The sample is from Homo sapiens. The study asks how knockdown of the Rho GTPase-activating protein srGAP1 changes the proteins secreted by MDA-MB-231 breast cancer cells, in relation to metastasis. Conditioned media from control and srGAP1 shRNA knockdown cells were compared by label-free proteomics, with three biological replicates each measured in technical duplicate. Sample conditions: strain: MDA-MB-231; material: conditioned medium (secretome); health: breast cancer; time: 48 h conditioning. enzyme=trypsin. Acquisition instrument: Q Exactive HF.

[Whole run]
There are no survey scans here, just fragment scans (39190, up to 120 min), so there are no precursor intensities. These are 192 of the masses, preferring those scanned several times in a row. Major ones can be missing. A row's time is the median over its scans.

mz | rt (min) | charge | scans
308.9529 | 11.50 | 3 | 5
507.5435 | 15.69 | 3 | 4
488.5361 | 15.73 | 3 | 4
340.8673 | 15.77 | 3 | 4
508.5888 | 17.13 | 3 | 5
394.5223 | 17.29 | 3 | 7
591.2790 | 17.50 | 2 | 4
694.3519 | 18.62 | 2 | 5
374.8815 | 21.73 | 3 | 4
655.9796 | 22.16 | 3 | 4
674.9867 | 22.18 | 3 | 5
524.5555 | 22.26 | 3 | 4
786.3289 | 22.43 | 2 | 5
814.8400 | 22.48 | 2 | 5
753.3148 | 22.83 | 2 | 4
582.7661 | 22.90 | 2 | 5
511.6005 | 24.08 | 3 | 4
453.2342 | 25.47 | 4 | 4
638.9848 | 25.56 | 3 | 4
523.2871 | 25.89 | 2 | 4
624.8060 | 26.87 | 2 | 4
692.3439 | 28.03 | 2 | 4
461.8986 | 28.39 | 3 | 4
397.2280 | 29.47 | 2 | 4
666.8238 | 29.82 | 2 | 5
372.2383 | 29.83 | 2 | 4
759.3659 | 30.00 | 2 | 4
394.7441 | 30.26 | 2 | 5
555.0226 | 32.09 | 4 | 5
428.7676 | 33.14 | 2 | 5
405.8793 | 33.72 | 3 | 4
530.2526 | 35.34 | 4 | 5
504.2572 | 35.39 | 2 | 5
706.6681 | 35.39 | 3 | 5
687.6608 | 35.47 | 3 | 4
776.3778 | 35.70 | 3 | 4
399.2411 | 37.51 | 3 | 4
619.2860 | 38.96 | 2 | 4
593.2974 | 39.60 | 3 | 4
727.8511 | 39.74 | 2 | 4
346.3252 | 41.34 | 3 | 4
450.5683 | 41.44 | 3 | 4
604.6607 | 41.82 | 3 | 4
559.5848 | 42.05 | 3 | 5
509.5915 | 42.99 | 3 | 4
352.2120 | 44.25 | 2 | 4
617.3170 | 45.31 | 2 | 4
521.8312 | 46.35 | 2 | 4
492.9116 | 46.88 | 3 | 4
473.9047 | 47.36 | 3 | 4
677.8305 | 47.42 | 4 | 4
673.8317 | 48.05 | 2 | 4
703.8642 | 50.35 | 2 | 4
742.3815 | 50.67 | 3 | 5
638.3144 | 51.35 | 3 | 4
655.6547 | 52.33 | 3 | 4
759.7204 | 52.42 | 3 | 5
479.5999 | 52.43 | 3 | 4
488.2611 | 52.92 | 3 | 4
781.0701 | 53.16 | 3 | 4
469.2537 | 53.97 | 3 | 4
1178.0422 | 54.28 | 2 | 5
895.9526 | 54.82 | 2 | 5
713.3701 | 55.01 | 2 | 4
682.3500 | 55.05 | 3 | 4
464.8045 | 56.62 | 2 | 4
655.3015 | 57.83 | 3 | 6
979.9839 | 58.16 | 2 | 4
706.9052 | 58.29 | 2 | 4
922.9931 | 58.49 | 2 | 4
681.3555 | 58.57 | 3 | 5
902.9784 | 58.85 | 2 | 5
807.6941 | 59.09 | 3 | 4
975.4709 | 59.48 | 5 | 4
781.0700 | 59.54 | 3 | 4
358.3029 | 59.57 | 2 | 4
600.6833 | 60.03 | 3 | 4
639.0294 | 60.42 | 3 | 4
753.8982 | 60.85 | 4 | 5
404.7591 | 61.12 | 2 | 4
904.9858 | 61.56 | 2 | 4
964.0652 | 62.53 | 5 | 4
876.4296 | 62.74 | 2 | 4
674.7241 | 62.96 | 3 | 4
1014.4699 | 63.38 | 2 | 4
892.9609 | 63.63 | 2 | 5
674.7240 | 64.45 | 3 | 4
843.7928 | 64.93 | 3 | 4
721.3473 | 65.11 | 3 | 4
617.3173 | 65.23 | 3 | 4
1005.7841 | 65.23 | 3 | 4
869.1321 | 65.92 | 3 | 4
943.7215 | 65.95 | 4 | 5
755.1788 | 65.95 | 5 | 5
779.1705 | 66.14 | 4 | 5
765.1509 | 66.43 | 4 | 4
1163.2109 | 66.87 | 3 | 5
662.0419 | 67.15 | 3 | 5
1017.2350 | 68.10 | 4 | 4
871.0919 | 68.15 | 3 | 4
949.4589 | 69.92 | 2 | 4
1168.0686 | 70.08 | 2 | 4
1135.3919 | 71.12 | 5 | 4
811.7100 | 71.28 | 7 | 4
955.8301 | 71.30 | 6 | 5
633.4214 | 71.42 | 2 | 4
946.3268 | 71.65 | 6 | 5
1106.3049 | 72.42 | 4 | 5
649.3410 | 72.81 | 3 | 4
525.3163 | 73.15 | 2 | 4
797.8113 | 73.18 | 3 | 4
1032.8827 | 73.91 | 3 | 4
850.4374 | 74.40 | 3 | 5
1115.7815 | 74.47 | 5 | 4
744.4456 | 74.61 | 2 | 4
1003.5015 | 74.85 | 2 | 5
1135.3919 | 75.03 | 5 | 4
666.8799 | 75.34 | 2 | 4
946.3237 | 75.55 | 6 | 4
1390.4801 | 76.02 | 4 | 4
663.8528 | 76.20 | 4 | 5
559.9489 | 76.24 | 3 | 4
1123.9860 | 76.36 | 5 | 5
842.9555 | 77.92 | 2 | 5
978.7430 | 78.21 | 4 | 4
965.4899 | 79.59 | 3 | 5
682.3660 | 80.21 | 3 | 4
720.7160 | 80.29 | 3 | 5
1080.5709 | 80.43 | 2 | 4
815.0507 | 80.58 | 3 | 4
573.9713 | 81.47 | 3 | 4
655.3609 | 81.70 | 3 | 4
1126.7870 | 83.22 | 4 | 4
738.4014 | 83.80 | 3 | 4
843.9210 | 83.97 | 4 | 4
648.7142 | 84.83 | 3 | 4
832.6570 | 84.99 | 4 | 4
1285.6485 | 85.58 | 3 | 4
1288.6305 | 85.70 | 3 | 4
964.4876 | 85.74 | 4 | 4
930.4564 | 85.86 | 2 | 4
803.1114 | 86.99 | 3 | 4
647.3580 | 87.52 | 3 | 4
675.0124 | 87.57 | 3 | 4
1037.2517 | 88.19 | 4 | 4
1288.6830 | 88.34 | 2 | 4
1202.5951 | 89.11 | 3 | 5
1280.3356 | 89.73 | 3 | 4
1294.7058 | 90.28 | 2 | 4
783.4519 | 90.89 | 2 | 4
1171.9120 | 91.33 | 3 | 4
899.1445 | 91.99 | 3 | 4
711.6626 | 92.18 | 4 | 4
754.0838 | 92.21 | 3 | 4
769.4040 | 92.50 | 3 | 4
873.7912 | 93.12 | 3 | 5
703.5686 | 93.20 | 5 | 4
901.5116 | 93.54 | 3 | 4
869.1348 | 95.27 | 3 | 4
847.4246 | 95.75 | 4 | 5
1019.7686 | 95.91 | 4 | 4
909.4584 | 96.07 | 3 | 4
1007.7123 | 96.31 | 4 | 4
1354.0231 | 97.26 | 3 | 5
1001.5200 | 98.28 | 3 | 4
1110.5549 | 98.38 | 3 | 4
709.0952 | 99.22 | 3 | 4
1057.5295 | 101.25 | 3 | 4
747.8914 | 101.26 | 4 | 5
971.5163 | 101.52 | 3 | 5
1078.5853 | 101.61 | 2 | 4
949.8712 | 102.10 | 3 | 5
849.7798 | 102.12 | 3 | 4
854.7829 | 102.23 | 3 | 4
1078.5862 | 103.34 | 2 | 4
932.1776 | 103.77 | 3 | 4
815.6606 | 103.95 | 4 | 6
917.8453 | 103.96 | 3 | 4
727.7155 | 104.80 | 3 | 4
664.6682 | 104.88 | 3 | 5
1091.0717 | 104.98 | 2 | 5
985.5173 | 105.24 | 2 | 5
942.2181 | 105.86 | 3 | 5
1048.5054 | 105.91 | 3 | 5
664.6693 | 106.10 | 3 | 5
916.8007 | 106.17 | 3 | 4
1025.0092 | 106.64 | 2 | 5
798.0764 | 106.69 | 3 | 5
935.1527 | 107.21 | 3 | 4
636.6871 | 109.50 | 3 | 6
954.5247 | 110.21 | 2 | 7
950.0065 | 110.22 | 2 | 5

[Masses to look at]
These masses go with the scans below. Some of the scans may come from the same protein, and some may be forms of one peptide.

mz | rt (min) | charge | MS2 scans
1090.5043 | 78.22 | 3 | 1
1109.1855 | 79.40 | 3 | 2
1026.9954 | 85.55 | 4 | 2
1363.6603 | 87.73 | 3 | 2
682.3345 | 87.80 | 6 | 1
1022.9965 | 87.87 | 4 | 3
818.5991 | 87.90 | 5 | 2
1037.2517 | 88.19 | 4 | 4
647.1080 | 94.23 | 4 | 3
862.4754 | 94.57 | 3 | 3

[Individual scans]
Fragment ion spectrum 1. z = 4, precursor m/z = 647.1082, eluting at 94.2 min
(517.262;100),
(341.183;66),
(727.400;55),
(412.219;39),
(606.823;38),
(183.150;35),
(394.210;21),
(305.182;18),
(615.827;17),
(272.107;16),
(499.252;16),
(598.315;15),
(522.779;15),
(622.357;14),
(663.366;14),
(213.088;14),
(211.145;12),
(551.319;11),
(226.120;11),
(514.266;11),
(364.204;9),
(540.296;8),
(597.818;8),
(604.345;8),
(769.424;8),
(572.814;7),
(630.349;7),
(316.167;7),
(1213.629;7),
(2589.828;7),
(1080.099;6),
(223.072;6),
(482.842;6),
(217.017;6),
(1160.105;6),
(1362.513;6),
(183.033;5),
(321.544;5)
Peak labels: 183.150: int(IP-28), 211.145: int(IP), 213.088: int(PD), 305.182: y(3), 341.183: int(PDK), 364.204: y(7)^2+, 412.219: int(PDKA), 499.252: y(5)-18, 514.266: b(9)-17^2+, 517.262: y(5), 522.779: b(9)^2+, 551.319: int(PLPDK), 606.823: b(11)-18^2+, 615.827: b(11)^2+, 622.357: int(PLPDKA), 630.349: y(6), 663.366: b(12)-18^2+, 727.400: y(7), 769.424: b(7), 1213.629: b(11)-17
Candidate peptides:
  QAAQKLEQFVSILMASIPLPDKAS, probability 90%
Protein: Purine nucleoside phosphorylase (PNP, P00491)

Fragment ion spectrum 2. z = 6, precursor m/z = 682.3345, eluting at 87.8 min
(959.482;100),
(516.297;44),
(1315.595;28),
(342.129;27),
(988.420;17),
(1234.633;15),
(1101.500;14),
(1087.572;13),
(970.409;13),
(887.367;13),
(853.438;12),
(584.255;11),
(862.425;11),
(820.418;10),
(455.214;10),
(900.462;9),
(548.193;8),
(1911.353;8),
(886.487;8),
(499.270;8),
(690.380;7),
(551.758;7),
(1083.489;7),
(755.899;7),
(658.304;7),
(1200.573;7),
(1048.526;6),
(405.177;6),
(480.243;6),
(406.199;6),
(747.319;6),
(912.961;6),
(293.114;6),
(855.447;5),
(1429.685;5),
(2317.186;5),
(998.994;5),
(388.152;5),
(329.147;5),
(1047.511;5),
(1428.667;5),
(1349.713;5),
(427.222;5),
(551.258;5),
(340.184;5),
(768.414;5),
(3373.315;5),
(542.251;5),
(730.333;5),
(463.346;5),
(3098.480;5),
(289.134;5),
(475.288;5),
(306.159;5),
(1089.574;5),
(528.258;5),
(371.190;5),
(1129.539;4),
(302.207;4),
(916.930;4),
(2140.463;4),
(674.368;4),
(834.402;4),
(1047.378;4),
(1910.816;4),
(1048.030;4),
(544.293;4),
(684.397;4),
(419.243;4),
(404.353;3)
Peak labels: 289.134: y(2)-17, 293.114: int(EY), 306.159: y(2), 340.184: int(PIE), 342.129: int(PDE), 405.177: int(FQE), 406.199: int(IEY), 419.243: y(3), 455.214: int(PDEI), 480.243: y(8)^2+, 499.270: y(4)-17, 516.297: y(4), 542.251: b(9)-18^2+, 544.293: y(9)^2+, 548.193: b(4), 551.258: b(9)^2+, 584.255: int(PDEIE), 658.304: b(11)^2+, 674.368: y(11)^2+, 747.319: int(PDEIEY), 755.899: y(12)^2+, 820.418: y(13)^2+, 862.425: y(7), 887.367: b(7), 916.930: b(15)^2+, 959.482: y(8), 970.409: b(8)-18, 988.420: b(8), 998.994: y(16)^2+, 1047.511: y(17)^2+, 1083.489: b(9)-18, 1087.572: y(9), 1101.500: b(9), 1200.573: b(10), 1234.633: y(10), 1315.595: b(11), 1428.667: b(12)
Candidate peptides:
  SYC[Carbamidomethyl]HPIETLVDIFQEYPDEIEYIFKPSC[Carbamidomethyl]VPLMR, probability 99%
Protein: Isoform VEGF165 of Vascular endothelial growth factor A, long form (VEGFA, P15692-4) (or a close relative)

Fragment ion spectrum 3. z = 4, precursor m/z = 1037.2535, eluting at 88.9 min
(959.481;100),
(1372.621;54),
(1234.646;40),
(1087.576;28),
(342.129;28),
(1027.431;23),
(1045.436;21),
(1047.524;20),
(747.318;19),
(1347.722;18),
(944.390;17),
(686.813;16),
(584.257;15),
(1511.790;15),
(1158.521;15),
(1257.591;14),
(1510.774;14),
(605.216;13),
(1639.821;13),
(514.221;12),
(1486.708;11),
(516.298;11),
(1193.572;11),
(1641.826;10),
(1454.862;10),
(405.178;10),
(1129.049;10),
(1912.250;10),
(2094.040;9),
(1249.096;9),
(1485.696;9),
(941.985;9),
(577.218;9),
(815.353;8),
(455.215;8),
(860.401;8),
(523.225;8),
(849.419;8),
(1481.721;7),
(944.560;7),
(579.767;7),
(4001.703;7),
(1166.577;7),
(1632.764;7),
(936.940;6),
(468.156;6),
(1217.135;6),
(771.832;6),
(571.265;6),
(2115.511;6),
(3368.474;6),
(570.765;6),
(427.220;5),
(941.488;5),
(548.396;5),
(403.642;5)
Peak labels: 342.129: int(PDE), 405.178: int(FQE), 455.215: int(PDEI), 468.156: b(3), 514.221: b(8)-18^2+, 516.298: y(4), 523.225: b(8)^2+, 570.765: b(9)-18^2+, 571.265: b(9)-18^2+ M+1, 577.218: a(4), 579.767: b(9)^2+, 584.257: int(PDEIE), 605.216: b(4), 686.813: b(11)^2+, 747.318: int(PDEIEY), 815.353: b(6), 936.940: b(15)-17^2+, 941.488: y(15)^2+, 941.985: y(15)^2+ M+1, 944.390: b(7), 959.481: y(8), 1027.431: b(8)-18, 1045.436: b(8), 1047.524: y(17)^2+, 1087.576: y(9), 1129.049: y(18)^2+, 1158.521: b(9), 1193.572: y(19)^2+, 1234.646: y(10), 1249.096: y(20)-17^2+, 1257.591: b(10), 1347.722: y(11), 1372.621: b(11), 1485.696: b(12), 1486.708: b(12) M+1, 1510.774: y(12), 1511.790: y(12) M+1, 1632.764: b(13), 1639.821: y(13), 2094.040: y(17)
Candidate peptides:
  [Carbamidomethyl]-SYC[Carbamidomethyl]HPIETLVDIFQEYPDEIEYIFKPSC[Carbamidomethyl]VPLMR, probability 35%
  SYC[Carbamidomethyl]H[Carbamidomethyl]PIETLVDIFQEYPDEIEYIFKPSC[Carbamidomethyl]VPLMR, probability 25%
  another sequence or form, probability 40%
Positional isomers that this scan does not fully resolve.
Protein: Isoform VEGF165 of Vascular endothelial growth factor A, long form (VEGFA, P15692-4) (or a close relative), if the peptide is right

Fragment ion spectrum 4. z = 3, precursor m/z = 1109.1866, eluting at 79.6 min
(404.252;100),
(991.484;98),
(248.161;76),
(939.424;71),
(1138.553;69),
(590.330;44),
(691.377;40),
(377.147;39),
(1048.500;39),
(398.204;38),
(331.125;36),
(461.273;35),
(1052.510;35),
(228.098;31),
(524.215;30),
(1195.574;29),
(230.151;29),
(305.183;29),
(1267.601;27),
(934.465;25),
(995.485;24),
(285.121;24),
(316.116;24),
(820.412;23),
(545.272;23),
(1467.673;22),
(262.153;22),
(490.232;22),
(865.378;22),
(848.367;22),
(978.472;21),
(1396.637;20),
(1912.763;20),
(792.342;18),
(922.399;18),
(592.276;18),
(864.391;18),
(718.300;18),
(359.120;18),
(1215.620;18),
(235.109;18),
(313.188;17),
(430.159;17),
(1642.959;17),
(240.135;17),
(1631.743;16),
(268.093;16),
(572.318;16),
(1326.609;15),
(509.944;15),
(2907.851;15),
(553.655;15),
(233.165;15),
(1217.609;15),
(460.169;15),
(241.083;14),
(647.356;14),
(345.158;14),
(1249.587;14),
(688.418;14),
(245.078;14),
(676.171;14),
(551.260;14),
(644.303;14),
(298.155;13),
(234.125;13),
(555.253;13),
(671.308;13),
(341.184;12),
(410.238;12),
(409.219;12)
Peak labels: 230.151: y(2)-18, 235.109: int(AY), 245.078: int(DE), 248.161: y(2), 285.121: b(3)-18, 316.116: int(DEA), 331.125: int(TND), 345.158: int(TWG), 359.120: int(NDE), 377.147: int(FDN), 398.204: b(4)-18, 404.252: y(4), 430.159: int(NDEA), 460.169: int(TNDE), 490.232: int(IFDN), 524.215: int(FDNF), 545.272: b(5)-18, 572.318: y(5)-18, 590.330: y(5), 691.377: y(6), 792.342: b(7), 820.412: y(7), 922.399: b(8)-17, 934.465: y(8), 939.424: b(8), 991.484: y(9), 1052.510: b(9), 1138.553: y(10), 1267.601: y(11), 1396.637: y(12), 1467.673: y(13)
Candidate peptides:
  [Carbamidomethyl]-SGTIFDNFLITNDEAYAEEFGNETWGVTK, probability 25%
  SGTIFD[Carbamidomethyl]NFLITNDEAYAEEFGNETWGVTK, probability 5%
  another sequence or form, probability 70%
Positional isomers that this scan does not fully resolve.
Protein: Calreticulin (CALR, P27797), if the peptide is right

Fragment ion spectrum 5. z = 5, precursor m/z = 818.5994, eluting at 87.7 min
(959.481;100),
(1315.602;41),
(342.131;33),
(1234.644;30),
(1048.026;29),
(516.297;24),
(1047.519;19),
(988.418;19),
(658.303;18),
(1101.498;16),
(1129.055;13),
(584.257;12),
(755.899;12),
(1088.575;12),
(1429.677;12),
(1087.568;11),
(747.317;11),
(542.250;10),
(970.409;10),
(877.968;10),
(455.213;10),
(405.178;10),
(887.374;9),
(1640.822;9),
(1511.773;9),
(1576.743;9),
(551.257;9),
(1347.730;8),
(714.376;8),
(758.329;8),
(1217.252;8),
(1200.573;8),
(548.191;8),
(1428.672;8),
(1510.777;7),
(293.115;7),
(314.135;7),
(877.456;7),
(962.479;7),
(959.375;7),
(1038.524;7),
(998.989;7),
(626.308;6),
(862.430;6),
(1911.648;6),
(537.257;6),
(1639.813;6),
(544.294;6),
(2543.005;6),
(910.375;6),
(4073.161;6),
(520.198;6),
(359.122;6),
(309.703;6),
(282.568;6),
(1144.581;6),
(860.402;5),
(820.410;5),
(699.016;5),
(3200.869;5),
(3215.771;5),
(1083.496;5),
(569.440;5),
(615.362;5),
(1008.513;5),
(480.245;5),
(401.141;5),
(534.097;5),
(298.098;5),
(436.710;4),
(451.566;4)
Same neutral mass as scan 2, in a different charge state and at about the same time. Shared peaks include scan 2's y(8)^2+, y(9), y(9)^2+, y(10), y(12)^2+, y(13)^2+, y(16)^2+ and y(17)^2+.
Peak labels: 293.115: int(EY), 298.098: int(C[Carbamidomethyl]H), 342.131: int(PDE), 405.178: int(FQE), 455.213: int(PDEI), 480.245: y(8)^2+, 516.297: y(4), 520.198: a(4), 542.250: b(9)-18^2+, 544.294: y(9)^2+, 548.191: b(4), 551.257: b(9)^2+, 584.257: int(PDEIE), 615.362: y(5), 658.303: b(11)^2+, 747.317: int(PDEIEY), 755.899: y(12)^2+, 758.329: b(6), 820.410: y(13)^2+, 862.430: y(7), 887.374: b(7), 959.481: y(8), 970.409: b(8)-18, 988.418: b(8), 998.989: y(16)^2+, 1038.524: y(17)-18^2+, 1047.519: y(17)^2+, 1048.026: y(17)^2+ M+1, 1083.496: b(9)-18, 1087.568: y(9), 1088.575: y(9) M+1, 1101.498: b(9), 1129.055: y(18)^2+, 1200.573: b(10), 1234.644: y(10), 1315.602: b(11), 1347.730: y(11), 1428.672: b(12), 1429.677: b(12) M+1, 1510.777: y(12), 1511.773: y(12) M+1, 1639.813: y(13), 1640.822: y(13) M+1
Candidate peptides:
  SYC[Carbamidomethyl]HPIETLVDIFQEYPDEIEYIFKPSC[Carbamidomethyl]VPLMR, probability 99%
Protein: Isoform VEGF165 of Vascular endothelial growth factor A, long form (VEGFA, P15692-4) (or a close relative)

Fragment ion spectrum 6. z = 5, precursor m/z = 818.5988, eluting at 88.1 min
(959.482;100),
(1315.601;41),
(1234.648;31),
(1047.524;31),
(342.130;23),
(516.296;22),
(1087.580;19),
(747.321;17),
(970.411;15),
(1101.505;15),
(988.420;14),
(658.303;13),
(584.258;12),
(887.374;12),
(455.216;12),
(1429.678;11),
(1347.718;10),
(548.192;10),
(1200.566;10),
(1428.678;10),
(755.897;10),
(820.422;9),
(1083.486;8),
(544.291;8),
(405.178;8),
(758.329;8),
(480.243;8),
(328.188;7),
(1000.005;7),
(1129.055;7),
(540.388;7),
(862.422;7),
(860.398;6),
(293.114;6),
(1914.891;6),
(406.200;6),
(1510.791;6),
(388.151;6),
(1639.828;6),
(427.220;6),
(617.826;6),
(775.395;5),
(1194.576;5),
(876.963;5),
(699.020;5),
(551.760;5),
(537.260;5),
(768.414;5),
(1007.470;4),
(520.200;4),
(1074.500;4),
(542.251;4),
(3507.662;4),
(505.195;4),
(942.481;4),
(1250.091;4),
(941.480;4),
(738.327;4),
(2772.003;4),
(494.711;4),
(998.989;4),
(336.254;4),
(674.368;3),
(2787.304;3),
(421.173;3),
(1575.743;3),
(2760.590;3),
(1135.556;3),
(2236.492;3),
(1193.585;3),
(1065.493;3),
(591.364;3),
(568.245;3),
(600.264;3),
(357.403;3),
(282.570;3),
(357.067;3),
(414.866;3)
The same precursor as scan 5 and at about the same time. Shared peaks include scan 5's y(11), y(12), y(12)^2+, y(13), y(13)^2+, y(16)^2+, y(17)^2+ and y(18)^2+.
Peak labels: 293.114: int(EY), 328.188: int(LVD), 342.130: int(PDE), 405.178: int(FQE), 406.200: int(IEY), 421.173: int(QEY), 455.216: int(PDEI), 480.243: y(8)^2+, 494.711: b(8)^2+, 505.195: int(EYPD), 516.296: y(4), 520.200: a(4), 542.251: b(9)-18^2+, 544.291: y(9)^2+, 548.192: b(4), 584.258: int(PDEIE), 617.826: y(10)^2+, 658.303: b(11)^2+, 674.368: y(11)^2+, 747.321: int(PDEIEY), 755.897: y(12)^2+, 758.329: b(6), 775.395: y(6), 820.422: y(13)^2+, 862.422: y(7), 876.963: y(14)^2+, 887.374: b(7), 941.480: y(15)^2+, 959.482: y(8), 970.411: b(8)-18, 988.420: b(8), 998.989: y(16)^2+, 1047.524: y(17)^2+, 1083.486: b(9)-18, 1087.580: y(9), 1101.505: b(9), 1129.055: y(18)^2+, 1193.585: y(19)^2+, 1200.566: b(10), 1234.648: y(10), 1315.601: b(11), 1347.718: y(11), 1428.678: b(12), 1429.678: b(12) M+1, 1510.791: y(12), 1575.743: b(13), 1639.828: y(13)
Candidate peptides:
  SYC[Carbamidomethyl]HPIETLVDIFQEYPDEIEYIFKPSC[Carbamidomethyl]VPLMR, probability 99%
Protein: Isoform VEGF165 of Vascular endothelial growth factor A, long form (VEGFA, P15692-4) (or a close relative)

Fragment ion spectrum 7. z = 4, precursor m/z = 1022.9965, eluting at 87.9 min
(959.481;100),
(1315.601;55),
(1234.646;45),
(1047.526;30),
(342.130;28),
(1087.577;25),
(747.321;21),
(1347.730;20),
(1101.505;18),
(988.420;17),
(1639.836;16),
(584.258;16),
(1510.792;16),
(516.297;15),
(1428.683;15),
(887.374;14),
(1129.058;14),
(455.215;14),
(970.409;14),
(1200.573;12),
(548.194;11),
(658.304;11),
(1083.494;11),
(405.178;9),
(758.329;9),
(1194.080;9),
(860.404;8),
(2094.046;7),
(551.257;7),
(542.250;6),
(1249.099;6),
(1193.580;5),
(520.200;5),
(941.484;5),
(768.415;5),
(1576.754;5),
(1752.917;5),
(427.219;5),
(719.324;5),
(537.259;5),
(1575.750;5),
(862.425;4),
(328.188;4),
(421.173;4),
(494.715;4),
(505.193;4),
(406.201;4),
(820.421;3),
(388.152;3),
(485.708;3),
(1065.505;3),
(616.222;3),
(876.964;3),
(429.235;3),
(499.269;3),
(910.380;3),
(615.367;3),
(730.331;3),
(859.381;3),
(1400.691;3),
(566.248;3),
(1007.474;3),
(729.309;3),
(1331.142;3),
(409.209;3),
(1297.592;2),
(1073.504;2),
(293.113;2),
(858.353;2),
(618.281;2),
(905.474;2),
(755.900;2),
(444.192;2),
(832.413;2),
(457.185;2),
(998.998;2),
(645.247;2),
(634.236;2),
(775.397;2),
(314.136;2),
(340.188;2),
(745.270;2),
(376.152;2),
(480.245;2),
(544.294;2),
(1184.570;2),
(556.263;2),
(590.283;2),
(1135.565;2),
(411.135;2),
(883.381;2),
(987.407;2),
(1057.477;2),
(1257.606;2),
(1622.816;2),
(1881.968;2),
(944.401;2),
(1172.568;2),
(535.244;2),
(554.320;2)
The same neutral mass as scan 6, in a different charge state and at about the same time. Shared peaks include scan 6's y(13), y(13)^2+, y(14)^2+, y(15)^2+, y(16)^2+, y(17)^2+, y(18)^2+ and y(19)^2+.
Peak labels: 293.113: int(EY), 328.188: int(LVD), 340.188: int(PIE), 342.130: int(PDE), 376.152: int(YPD), 405.178: int(FQE), 406.201: int(IEY), 411.135: b(3), 421.173: int(QEY), 429.235: int(TLVD), 444.192: b(7)^2+, 455.215: int(PDEI), 480.245: y(8)^2+, 485.708: b(8)-18^2+, 494.715: b(8)^2+, 499.269: y(4)-17, 505.193: int(EYPD), 516.297: y(4), 520.200: a(4), 535.244: int(EIEY), 542.250: b(9)-18^2+, 544.294: y(9)^2+, 548.194: b(4), 551.257: b(9)^2+, 554.320: int(PIETL), 584.258: int(PDEIE), 615.367: y(5), 645.247: b(5), 658.304: b(11)^2+, 730.331: a(6), 747.321: int(PDEIEY), 755.900: y(12)^2+, 758.329: b(6), 775.397: y(6), 820.421: y(13)^2+, 859.381: a(7), 862.425: y(7), 876.964: y(14)^2+, 887.374: b(7), 941.484: y(15)^2+, 959.481: y(8), 970.409: b(8)-18, 988.420: b(8), 998.998: y(16)^2+, 1047.526: y(17)^2+, 1073.504: a(9), 1083.494: b(9)-18, 1087.577: y(9), 1101.505: b(9), 1129.058: y(18)^2+, 1184.570: y(19)-18^2+, 1193.580: y(19)^2+, 1194.080: y(19)^2+ M+1, 1200.573: b(10), 1234.646: y(10), 1249.099: y(20)-17^2+, 1257.606: y(20)^2+, 1297.592: b(11)-18, 1315.601: b(11), 1331.142: y(21)^2+, 1347.730: y(11), 1400.691: a(12), 1428.683: b(12), 1510.792: y(12), 1575.750: b(13), 1576.754: b(13) M+1, 1622.816: y(13)-17, 1639.836: y(13), 1752.917: y(14), 1881.968: y(15), 2094.046: y(17)
Candidate peptides:
  SYC[Carbamidomethyl]HPIETLVDIFQEYPDEIEYIFKPSC[Carbamidomethyl]VPLMR, probability 99%
Protein: Isoform VEGF165 of Vascular endothelial growth factor A, long form (VEGFA, P15692-4) (or a close relative)

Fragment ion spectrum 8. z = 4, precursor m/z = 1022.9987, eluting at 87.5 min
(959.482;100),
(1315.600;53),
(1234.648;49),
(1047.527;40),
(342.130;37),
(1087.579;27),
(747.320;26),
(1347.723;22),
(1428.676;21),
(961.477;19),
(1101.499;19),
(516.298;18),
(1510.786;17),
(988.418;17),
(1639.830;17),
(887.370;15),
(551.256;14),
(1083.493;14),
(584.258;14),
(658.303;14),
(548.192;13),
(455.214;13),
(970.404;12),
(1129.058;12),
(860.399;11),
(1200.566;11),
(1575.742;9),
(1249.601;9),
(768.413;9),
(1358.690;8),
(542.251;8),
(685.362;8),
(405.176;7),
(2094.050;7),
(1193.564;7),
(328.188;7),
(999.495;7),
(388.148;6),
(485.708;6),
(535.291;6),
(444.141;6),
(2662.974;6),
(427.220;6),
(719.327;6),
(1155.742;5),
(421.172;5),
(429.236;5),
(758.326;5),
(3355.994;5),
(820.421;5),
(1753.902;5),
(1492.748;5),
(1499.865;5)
The same neutral mass as scan 2, at another charge and at about the same time. The peaks in common include that scan's b(11)^2+, b(12), y(4), y(8), y(9), y(10), y(13)^2+ and y(17)^2+.
Peak labels: 328.188: int(LVD), 342.130: int(PDE), 405.176: int(FQE), 421.172: int(QEY), 429.236: int(TLVD), 455.214: int(PDEI), 485.708: b(8)-18^2+, 516.298: y(4), 535.291: y(9)-18^2+, 542.251: b(9)-18^2+, 548.192: b(4), 551.256: b(9)^2+, 584.258: int(PDEIE), 658.303: b(11)^2+, 747.320: int(PDEIEY), 758.326: b(6), 820.421: y(13)^2+, 887.370: b(7), 959.482: y(8), 970.404: b(8)-18, 988.418: b(8), 1047.527: y(17)^2+, 1083.493: b(9)-18, 1087.579: y(9), 1101.499: b(9), 1129.058: y(18)^2+, 1193.564: y(19)^2+, 1200.566: b(10), 1234.648: y(10), 1315.600: b(11), 1347.723: y(11), 1428.676: b(12), 1510.786: y(12), 1575.742: b(13), 1639.830: y(13), 2094.050: y(17)
Candidate peptides:
  SYC[Carbamidomethyl]HPIETLVDIFQEYPDEIEYIFKPSC[Carbamidomethyl]VPLMR, probability 99%
Protein: Isoform VEGF165 of Vascular endothelial growth factor A, long form (VEGFA, P15692-4) (or a close relative)

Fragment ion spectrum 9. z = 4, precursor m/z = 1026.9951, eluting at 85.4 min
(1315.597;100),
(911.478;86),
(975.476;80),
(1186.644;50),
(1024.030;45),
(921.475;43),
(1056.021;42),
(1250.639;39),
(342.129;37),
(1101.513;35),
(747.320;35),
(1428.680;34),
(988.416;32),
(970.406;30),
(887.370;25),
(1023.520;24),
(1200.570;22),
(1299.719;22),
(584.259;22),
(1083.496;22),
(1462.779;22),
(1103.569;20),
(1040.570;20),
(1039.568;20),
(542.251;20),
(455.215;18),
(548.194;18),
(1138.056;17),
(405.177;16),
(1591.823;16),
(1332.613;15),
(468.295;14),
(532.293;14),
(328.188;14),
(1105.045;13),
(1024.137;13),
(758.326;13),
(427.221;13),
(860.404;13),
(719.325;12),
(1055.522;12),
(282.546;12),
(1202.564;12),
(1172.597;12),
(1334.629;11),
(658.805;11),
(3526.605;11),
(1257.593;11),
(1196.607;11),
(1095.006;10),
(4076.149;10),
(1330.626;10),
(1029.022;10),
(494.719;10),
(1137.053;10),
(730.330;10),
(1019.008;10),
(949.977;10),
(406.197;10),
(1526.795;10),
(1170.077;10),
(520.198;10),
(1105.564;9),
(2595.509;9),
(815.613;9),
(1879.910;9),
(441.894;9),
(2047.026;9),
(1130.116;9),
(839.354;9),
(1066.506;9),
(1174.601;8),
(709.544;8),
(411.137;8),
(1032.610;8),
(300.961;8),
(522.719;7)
Against scan 8, this peptide measures about 15.99 Da heavier. Recurring here: that scan's b(4), b(6), b(7), b(8), b(9), b(10), b(11) and b(12). Shifted by that mass: that scan's y(4) to 532.293, y(8) to 975.476, y(9) to 1103.569, y(10) to 1250.639, y(12) to 1526.795.
Peak labels: 328.188: int(LVD), 342.129: int(PDE), 405.177: int(FQE), 406.197: int(IEY), 411.137: b(3), 455.215: int(PDEI), 468.295: y(4)-64, 494.719: b(8)^2+, 520.198: a(4), 532.293: y(4), 542.251: b(9)-18^2+, 548.194: b(4), 584.259: int(PDEIE), 730.330: a(6), 747.320: int(PDEIEY), 758.326: b(6), 860.404: y(7)-18, 887.370: b(7), 911.478: y(8)-64, 970.406: b(8)-18, 975.476: y(8), 988.416: b(8), 1023.520: y(17)-64^2+, 1024.030: y(17)-64^2+ M+1, 1039.568: y(9)-64, 1040.570: y(9)-64 M+1, 1055.522: y(17)^2+, 1083.496: b(9)-18, 1101.513: b(9), 1103.569: y(9), 1137.053: y(18)^2+, 1186.644: y(10)-64, 1200.570: b(10), 1250.639: y(10), 1299.719: y(11)-64, 1315.597: b(11), 1330.626: y(21)-17^2+, 1428.680: b(12), 1462.779: y(12)-64, 1526.795: y(12), 1591.823: y(13)-64
Candidate peptides:
  SYC[Carbamidomethyl]HPIETLVDIFQEYPDEIEYIFKPSC[Carbamidomethyl]VPLM[Oxidation]R, probability 99%
Protein: Isoform VEGF165 of Vascular endothelial growth factor A, long form (VEGFA, P15692-4) (or a close relative)

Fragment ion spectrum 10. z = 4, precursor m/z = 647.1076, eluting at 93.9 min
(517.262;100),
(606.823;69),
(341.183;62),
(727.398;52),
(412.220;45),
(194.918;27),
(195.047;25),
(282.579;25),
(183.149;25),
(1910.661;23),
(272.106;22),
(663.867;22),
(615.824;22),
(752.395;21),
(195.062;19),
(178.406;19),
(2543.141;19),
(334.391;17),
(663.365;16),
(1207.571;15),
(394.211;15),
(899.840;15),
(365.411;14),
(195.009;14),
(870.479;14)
Same precursor as scan 1 and at about the same time. Recurring here: scan 1's b(11)^2+, y(5) and y(7).
Peak labels: 341.183: int(PDK), 412.220: int(PDKA), 517.262: y(5), 606.823: b(11)-18^2+, 615.824: b(11)^2+, 663.365: b(12)-18^2+, 663.867: b(12)-17^2+, 727.398: y(7), 752.395: b(7)-17
Candidate peptides:
  QAAQKLEQFVSILMASIPLPDKAS, probability 60%
  another sequence or form, probability 40%
Protein: Purine nucleoside phosphorylase (PNP, P00491), if the peptide is right

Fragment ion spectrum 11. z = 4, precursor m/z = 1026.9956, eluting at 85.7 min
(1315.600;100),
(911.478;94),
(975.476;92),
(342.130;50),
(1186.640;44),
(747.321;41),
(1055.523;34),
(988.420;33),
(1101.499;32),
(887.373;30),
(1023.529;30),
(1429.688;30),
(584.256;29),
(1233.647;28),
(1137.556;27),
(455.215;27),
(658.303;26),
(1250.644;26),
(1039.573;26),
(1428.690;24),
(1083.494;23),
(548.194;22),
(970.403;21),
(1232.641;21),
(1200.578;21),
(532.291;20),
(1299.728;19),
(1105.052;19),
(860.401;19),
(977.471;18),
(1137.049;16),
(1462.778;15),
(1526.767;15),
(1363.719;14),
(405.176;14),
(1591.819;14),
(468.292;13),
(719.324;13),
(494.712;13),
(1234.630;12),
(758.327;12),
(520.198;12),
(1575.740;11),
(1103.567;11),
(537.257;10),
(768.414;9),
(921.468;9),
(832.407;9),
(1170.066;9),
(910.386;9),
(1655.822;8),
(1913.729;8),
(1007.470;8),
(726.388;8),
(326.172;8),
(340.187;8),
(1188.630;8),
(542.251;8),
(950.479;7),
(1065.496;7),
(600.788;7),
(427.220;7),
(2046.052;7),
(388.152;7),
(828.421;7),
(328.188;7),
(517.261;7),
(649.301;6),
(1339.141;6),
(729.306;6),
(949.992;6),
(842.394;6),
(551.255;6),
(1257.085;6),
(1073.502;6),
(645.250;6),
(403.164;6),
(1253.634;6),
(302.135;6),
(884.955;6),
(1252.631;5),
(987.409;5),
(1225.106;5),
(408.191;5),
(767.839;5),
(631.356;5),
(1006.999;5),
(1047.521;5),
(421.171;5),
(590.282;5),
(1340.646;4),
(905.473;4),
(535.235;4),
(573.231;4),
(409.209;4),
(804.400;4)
The same precursor as scan 9 and at about the same time. Shared peaks include that scan's b(12), y(4), y(8), y(9), y(10), y(12), y(17)^2+ and y(18)^2+.
Peak labels: 328.188: int(LVD), 340.187: int(PIE), 342.130: int(PDE), 403.164: int(QEY-18), 405.176: int(FQE), 421.171: int(QEY), 455.215: int(PDEI), 468.292: y(4)-64, 494.712: b(8)^2+, 520.198: a(4), 532.291: y(4), 542.251: b(9)-18^2+, 548.194: b(4), 551.255: b(9)^2+, 584.256: int(PDEIE), 600.788: b(10)^2+, 631.356: y(5), 645.250: b(5), 649.301: b(11)-18^2+, 658.303: b(11)^2+, 747.321: int(PDEIEY), 758.327: b(6), 828.421: y(13)^2+, 860.401: y(7)-18, 884.955: y(14)^2+, 887.373: b(7), 911.478: y(8)-64, 970.403: b(8)-18, 975.476: y(8), 988.420: b(8), 1006.999: y(16)^2+, 1039.573: y(9)-64, 1055.523: y(17)^2+, 1073.502: a(9), 1083.494: b(9)-18, 1101.499: b(9), 1103.567: y(9), 1105.052: y(18)-64^2+, 1137.049: y(18)^2+, 1137.556: y(18)^2+ M+1, 1186.640: y(10)-64, 1200.578: b(10), 1232.641: y(10)-18, 1233.647: y(10)-18 M+1, 1250.644: y(10), 1257.085: y(20)-17^2+, 1299.728: y(11)-64, 1315.600: b(11), 1339.141: y(21)^2+, 1363.719: y(11), 1428.690: b(12), 1429.688: b(12) M+1, 1526.767: y(12), 1575.740: b(13), 1655.822: y(13)
Candidate peptides:
  SYC[Carbamidomethyl]HPIETLVDIFQEYPDEIEYIFKPSC[Carbamidomethyl]VPLM[Oxidation]R, probability 99%
Protein: Isoform VEGF165 of Vascular endothelial growth factor A, long form (VEGFA, P15692-4) (or a close relative)

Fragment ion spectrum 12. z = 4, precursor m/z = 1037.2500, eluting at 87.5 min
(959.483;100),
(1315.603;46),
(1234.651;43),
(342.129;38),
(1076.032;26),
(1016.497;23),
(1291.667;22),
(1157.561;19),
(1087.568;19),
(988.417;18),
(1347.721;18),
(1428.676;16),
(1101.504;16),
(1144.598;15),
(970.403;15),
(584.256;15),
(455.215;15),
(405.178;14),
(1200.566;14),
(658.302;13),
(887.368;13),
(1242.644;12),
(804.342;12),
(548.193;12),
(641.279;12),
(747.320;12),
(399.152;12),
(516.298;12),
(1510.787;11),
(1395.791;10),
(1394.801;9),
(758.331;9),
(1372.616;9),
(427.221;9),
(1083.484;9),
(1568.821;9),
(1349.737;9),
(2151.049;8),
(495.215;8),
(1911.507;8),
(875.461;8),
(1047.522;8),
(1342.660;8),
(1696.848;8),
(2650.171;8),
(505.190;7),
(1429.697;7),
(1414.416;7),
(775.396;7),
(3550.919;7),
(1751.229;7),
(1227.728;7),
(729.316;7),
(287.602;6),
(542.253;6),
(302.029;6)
Relative to scan 8, the neutral mass is about 57.01 Da heavier. Shared peaks include that scan's b(11)^2+, b(12), y(4), y(8), y(9), y(10), y(11) and y(12). Shifted by that mass, divided by the ion's charge: scan 8's y(13) to 1696.848, y(17) to 2151.049, y(17)^2+ to 1076.032, y(18)^2+ to 1157.561.
Peak labels: 342.129: int(PDE), 405.178: int(FQE), 455.215: int(PDEI), 505.190: int(EYPD), 516.298: y(4), 542.253: b(9)-18^2+, 548.193: b(4), 641.279: int(PDEIE[Carbamidomethyl]), 658.302: b(11)^2+, 758.331: b(6), 775.396: y(6), 804.342: int(PDEIE[Carbamidomethyl]Y), 887.368: b(7), 959.483: y(8), 970.403: b(8)-18, 988.417: b(8), 1076.032: y(17)^2+, 1083.484: b(9)-18, 1087.568: y(9), 1101.504: b(9), 1157.561: y(18)^2+, 1200.566: b(10), 1234.651: y(10), 1315.603: b(11), 1347.721: y(11), 1428.676: b(12), 1510.787: y(12), 1696.848: y(13), 2151.049: y(17)
Candidate peptides:
  SYC[Carbamidomethyl]HPIETLVDIFQEYPDEIE[Carbamidomethyl]YIFKPSC[Carbamidomethyl]VPLMR, probability 60%
  SYC[Carbamidomethyl]HPIETLVDIFQEYPDE[Carbamidomethyl]IEYIFKPSC[Carbamidomethyl]VPLMR, probability 5%
  SYC[Carbamidomethyl]HPIETLVDIFQEYPD[Carbamidomethyl]EIEYIFKPSC[Carbamidomethyl]VPLMR, probability 5%
  another sequence or form, probability 30%
Positional isomers that this scan does not fully resolve.
Protein: Isoform VEGF165 of Vascular endothelial growth factor A, long form (VEGFA, P15692-4) (or a close relative), if the peptide is right

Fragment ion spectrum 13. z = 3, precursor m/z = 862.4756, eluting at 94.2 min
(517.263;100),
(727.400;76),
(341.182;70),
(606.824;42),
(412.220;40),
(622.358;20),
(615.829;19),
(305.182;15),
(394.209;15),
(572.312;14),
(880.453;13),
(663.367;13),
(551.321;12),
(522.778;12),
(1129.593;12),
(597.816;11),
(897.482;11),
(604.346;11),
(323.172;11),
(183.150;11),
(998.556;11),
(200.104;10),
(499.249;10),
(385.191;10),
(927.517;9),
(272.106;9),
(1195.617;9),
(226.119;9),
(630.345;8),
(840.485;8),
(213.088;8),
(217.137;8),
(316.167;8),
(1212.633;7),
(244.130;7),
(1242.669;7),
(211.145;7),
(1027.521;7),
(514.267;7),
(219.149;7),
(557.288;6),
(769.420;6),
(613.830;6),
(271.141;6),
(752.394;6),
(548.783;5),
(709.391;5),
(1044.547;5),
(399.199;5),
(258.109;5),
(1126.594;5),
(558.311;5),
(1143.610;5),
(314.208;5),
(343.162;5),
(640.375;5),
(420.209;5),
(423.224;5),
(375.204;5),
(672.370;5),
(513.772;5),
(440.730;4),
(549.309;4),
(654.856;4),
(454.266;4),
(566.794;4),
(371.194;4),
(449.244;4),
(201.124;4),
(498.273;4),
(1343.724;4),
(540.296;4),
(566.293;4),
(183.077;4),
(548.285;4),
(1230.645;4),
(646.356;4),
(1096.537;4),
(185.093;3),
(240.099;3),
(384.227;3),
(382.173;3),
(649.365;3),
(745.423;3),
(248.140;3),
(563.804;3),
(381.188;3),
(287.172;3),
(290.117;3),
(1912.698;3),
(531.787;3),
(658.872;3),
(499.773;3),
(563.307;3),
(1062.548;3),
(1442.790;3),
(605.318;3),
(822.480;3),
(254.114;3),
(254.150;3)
Same neutral mass as scan 1, at another charge and at about the same time. The peaks in common include that scan's b(7), b(9)^2+, b(11)^2+, y(3), y(5), y(6) and y(7).
Peak labels: 183.077: b(2)-17, 183.150: int(IP-28), 185.093: int(PD-28), 200.104: b(2), 201.124: int(SI), 211.145: int(IP), 213.088: int(PD), 240.099: int(EQ-18), 244.130: int(DK), 254.114: b(3)-17, 258.109: int(EQ), 271.141: b(3), 272.106: int(MAS-18), 287.172: y(3)-18, 290.117: int(MAS), 305.182: y(3), 314.208: int(SIL), 316.167: int(LMA), 341.182: int(PDK), 371.194: int(LEQ), 375.204: int(QFV), 381.188: b(4)-18, 382.173: b(4)-17, 399.199: b(4), 412.220: int(PDKA), 420.209: y(4), 423.224: int(PLPD), 440.730: b(8)-17^2+, 449.244: b(8)^2+, 454.266: int(LPDK), 499.249: y(5)-18, 499.773: y(10)^2+, 513.772: b(9)-18^2+, 514.267: b(9)-17^2+, 517.263: y(5), 522.778: b(9)^2+, 551.321: int(PLPDK), 563.307: b(10)-18^2+, 563.804: b(10)-17^2+, 572.312: b(10)^2+, 606.824: b(11)-18^2+, 615.829: b(11)^2+, 622.358: int(PLPDKA), 630.345: y(6), 640.375: b(6), 663.367: b(12)-18^2+, 672.370: b(12)^2+, 709.391: y(7)-18, 727.400: y(7), 752.394: b(7)-17, 769.420: b(7), 822.480: y(8)-18, 840.485: y(8), 880.453: b(8)-17, 897.482: b(8), 927.517: y(9), 998.556: y(10), 1027.521: b(9)-17, 1044.547: b(9), 1126.594: b(10)-17, 1129.593: y(11), 1143.610: b(10), 1212.633: b(11)-18, 1230.645: b(11), 1242.669: y(12), 1343.724: b(12), 1442.790: y(14)
Candidate peptides:
  QAAQKLEQFVSILMASIPLPDKAS, probability 99%
Protein: Purine nucleoside phosphorylase (PNP, P00491)

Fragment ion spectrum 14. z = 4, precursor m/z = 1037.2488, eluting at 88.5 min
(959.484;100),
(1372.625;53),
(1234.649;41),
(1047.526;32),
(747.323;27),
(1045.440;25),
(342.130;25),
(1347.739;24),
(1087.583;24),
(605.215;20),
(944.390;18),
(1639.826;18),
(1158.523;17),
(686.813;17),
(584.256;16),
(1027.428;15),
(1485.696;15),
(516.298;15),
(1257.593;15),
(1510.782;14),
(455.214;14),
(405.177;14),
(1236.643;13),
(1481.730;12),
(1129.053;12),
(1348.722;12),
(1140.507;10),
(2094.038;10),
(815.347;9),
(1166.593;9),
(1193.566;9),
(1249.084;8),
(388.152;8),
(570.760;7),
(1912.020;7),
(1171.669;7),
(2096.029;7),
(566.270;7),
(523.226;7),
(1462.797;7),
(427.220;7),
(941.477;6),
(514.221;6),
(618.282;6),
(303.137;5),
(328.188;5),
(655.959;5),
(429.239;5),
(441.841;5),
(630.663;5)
Relative to scan 8, this peptide measures about 57.00 Da heavier. Recurring here: that scan's y(10), y(11), y(12), y(13), y(17), y(17)^2+, y(18)^2+ and y(19)^2+. Shifted by that mass: that scan's b(7) to 944.390, b(8) to 1045.440, b(9) to 1158.523, b(10) to 1257.593, b(11) to 1372.625.
Peak labels: 328.188: int(LVD), 342.130: int(PDE), 405.177: int(FQE), 455.214: int(PDEI), 514.221: b(8)-18^2+, 516.298: y(4), 523.226: b(8)^2+, 570.760: b(9)-18^2+, 584.256: int(PDEIE), 605.215: b(4), 686.813: b(11)^2+, 747.323: int(PDEIEY), 815.347: b(6), 941.477: y(15)^2+, 944.390: b(7), 959.484: y(8), 1027.428: b(8)-18, 1045.440: b(8), 1047.526: y(17)^2+, 1087.583: y(9), 1129.053: y(18)^2+, 1140.507: b(9)-18, 1158.523: b(9), 1193.566: y(19)^2+, 1234.649: y(10), 1249.084: y(20)-17^2+, 1257.593: b(10), 1347.739: y(11), 1372.625: b(11), 1485.696: b(12), 1510.782: y(12), 1639.826: y(13), 2094.038: y(17)
Candidate peptides:
  SYC[Carbamidomethyl]H[Carbamidomethyl]PIETLVDIFQEYPDEIEYIFKPSC[Carbamidomethyl]VPLMR, probability 60%
  [Carbamidomethyl]-SYC[Carbamidomethyl]HPIETLVDIFQEYPDEIEYIFKPSC[Carbamidomethyl]VPLMR, probability 10%
  another sequence or form, probability 30%
Positional isomers that this scan does not fully resolve.
Protein: Isoform VEGF165 of Vascular endothelial growth factor A, long form (VEGFA, P15692-4) (or a close relative), if the peptide is right

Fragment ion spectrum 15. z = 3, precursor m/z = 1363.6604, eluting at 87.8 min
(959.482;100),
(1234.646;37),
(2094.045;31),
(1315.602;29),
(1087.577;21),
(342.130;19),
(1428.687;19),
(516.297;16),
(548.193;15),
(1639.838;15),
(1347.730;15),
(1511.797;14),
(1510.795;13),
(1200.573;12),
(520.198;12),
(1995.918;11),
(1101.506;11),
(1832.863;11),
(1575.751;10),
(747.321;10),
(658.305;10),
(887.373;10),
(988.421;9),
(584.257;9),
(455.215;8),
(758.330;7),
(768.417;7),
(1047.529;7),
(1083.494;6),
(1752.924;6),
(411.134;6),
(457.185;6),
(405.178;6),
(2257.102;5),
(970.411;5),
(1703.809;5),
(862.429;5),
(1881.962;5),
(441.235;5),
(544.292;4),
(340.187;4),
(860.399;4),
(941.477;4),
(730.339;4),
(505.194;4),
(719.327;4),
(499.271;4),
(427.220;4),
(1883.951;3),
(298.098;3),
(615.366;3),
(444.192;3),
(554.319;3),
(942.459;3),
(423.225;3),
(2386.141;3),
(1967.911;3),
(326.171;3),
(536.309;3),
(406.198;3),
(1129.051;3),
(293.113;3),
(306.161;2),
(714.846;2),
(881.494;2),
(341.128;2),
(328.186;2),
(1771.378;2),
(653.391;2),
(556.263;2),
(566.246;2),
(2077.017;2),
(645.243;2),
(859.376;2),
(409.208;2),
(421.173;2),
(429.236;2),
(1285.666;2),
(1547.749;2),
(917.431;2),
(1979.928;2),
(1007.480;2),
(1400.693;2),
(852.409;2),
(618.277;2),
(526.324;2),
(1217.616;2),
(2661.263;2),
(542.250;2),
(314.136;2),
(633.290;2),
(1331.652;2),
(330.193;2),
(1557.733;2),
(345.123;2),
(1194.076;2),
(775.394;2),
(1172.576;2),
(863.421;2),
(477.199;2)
Same neutral mass as scan 5, at another charge and at about the same time. Recurring here: scan 5's y(9), y(9)^2+, y(10), y(11), y(12), y(13), y(17)^2+ and y(18)^2+.
Peak labels: 293.113: int(EY), 298.098: int(C[Carbamidomethyl]H), 306.161: y(2), 328.186: int(LVD), 340.187: int(PIE), 342.130: int(PDE), 345.123: int(PSC[Carbamidomethyl]), 405.178: int(FQE), 406.198: int(IEY), 411.134: b(3), 421.173: int(QEY), 429.236: int(TLVD), 441.235: int(PIET), 444.192: b(7)^2+, 455.215: int(PDEI), 499.271: y(4)-17, 505.194: int(EYPD), 516.297: y(4), 520.198: a(4), 542.250: b(9)-18^2+, 544.292: y(9)^2+, 548.193: b(4), 554.319: int(PIETL), 584.257: int(PDEIE), 615.366: y(5), 645.243: b(5), 653.391: int(PIETLV), 658.305: b(11)^2+, 714.846: b(12)^2+, 730.339: a(6), 747.321: int(PDEIEY), 758.330: b(6), 775.394: y(6), 852.409: b(14)^2+, 859.376: a(7), 862.429: y(7), 887.373: b(7), 941.477: y(15)^2+, 942.459: y(8)-17, 959.482: y(8), 970.411: b(8)-18, 988.421: b(8), 1047.529: y(17)^2+, 1083.494: b(9)-18, 1087.577: y(9), 1101.506: b(9), 1129.051: y(18)^2+, 1172.576: a(10), 1200.573: b(10), 1217.616: y(10)-17, 1234.646: y(10), 1315.602: b(11), 1347.730: y(11), 1400.693: a(12), 1428.687: b(12), 1510.795: y(12), 1511.797: y(12) M+1, 1557.733: b(13)-18, 1575.751: b(13), 1639.838: y(13), 1703.809: b(14), 1752.924: y(14), 1771.378: y(29)^2+, 1832.863: b(15), 1881.962: y(15), 1995.918: b(16), 2077.017: y(17)-17, 2094.045: y(17), 2257.102: y(18), 2386.141: y(19), 2661.263: y(21)
Candidate peptides:
  SYC[Carbamidomethyl]HPIETLVDIFQEYPDEIEYIFKPSC[Carbamidomethyl]VPLMR, probability 99%
Protein: Isoform VEGF165 of Vascular endothelial growth factor A, long form (VEGFA, P15692-4) (or a close relative)

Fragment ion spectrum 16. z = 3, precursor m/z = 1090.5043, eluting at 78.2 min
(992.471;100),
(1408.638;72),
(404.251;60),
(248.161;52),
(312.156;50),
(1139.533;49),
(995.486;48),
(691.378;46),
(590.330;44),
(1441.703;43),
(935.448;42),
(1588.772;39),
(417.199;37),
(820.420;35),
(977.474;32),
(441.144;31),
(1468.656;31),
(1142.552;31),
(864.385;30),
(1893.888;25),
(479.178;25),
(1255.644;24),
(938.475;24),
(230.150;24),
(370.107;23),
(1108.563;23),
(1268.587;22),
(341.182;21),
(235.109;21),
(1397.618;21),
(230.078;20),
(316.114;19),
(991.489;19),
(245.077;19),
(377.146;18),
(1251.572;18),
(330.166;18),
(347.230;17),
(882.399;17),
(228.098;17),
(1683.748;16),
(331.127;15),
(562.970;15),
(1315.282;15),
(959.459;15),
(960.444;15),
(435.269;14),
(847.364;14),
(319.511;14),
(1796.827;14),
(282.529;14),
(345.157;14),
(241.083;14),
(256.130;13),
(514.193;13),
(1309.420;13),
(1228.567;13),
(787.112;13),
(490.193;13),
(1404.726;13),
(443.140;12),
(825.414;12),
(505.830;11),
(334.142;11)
Peak labels: 228.098: b(3)-18, 230.078: int(DN), 230.150: y(2)-18, 235.109: int(AY), 245.077: int(DE), 248.161: y(2), 316.114: int(DEA), 331.127: int(TND), 334.142: int(EFG), 341.182: b(4)-18, 345.157: int(TWG), 347.230: y(3), 377.146: int(FDN), 404.251: y(4), 479.178: int(DEAY), 590.330: y(5), 691.378: y(6), 820.420: y(7), 864.385: b(8)-18, 882.399: b(8), 935.448: y(8), 977.474: b(9)-18, 992.471: y(9), 995.486: b(9), 1108.563: b(10), 1139.533: y(10), 1268.587: y(11), 1397.618: y(12), 1468.656: y(13)
Candidate peptides:
  SGTIFDNFLITNDEAYAEEFGN[Deamidated]ETWGVTK, probability 99%
Protein: Calreticulin (CALR, P27797)

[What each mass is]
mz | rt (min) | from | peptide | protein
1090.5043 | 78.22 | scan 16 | SGTIFDNFLITNDEAYAEEFGN[Deamidated]ETWGVTK | CALR
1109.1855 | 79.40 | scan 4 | [Carbamidomethyl]-SGTIFDNFLITNDEAYAEEFGNETWGVTK (only a guess) | CALR, if the peptide is right
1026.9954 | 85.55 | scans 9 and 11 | SYC[Carbamidomethyl]HPIETLVDIFQEYPDEIEYIFKPSC[Carbamidomethyl]VPLM[Oxidation]R | VEGFA (or a close relative)
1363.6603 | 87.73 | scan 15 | SYC[Carbamidomethyl]HPIETLVDIFQEYPDEIEYIFKPSC[Carbamidomethyl]VPLMR | VEGFA (or a close relative)
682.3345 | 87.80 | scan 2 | SYC[Carbamidomethyl]HPIETLVDIFQEYPDEIEYIFKPSC[Carbamidomethyl]VPLMR | VEGFA (or a close relative)
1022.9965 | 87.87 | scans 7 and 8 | SYC[Carbamidomethyl]HPIETLVDIFQEYPDEIEYIFKPSC[Carbamidomethyl]VPLMR | VEGFA (or a close relative)
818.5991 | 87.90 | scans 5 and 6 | SYC[Carbamidomethyl]HPIETLVDIFQEYPDEIEYIFKPSC[Carbamidomethyl]VPLMR | VEGFA (or a close relative)
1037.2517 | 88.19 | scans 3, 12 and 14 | SYC[Carbamidomethyl]HPIETLVDIFQEYPDEIE[Carbamidomethyl]YIFKPSC[Carbamidomethyl]VPLMR (uncertain) | VEGFA (or a close relative), if the peptide is right
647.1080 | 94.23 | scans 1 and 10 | QAAQKLEQFVSILMASIPLPDKAS | PNP
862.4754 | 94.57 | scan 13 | QAAQKLEQFVSILMASIPLPDKAS | PNP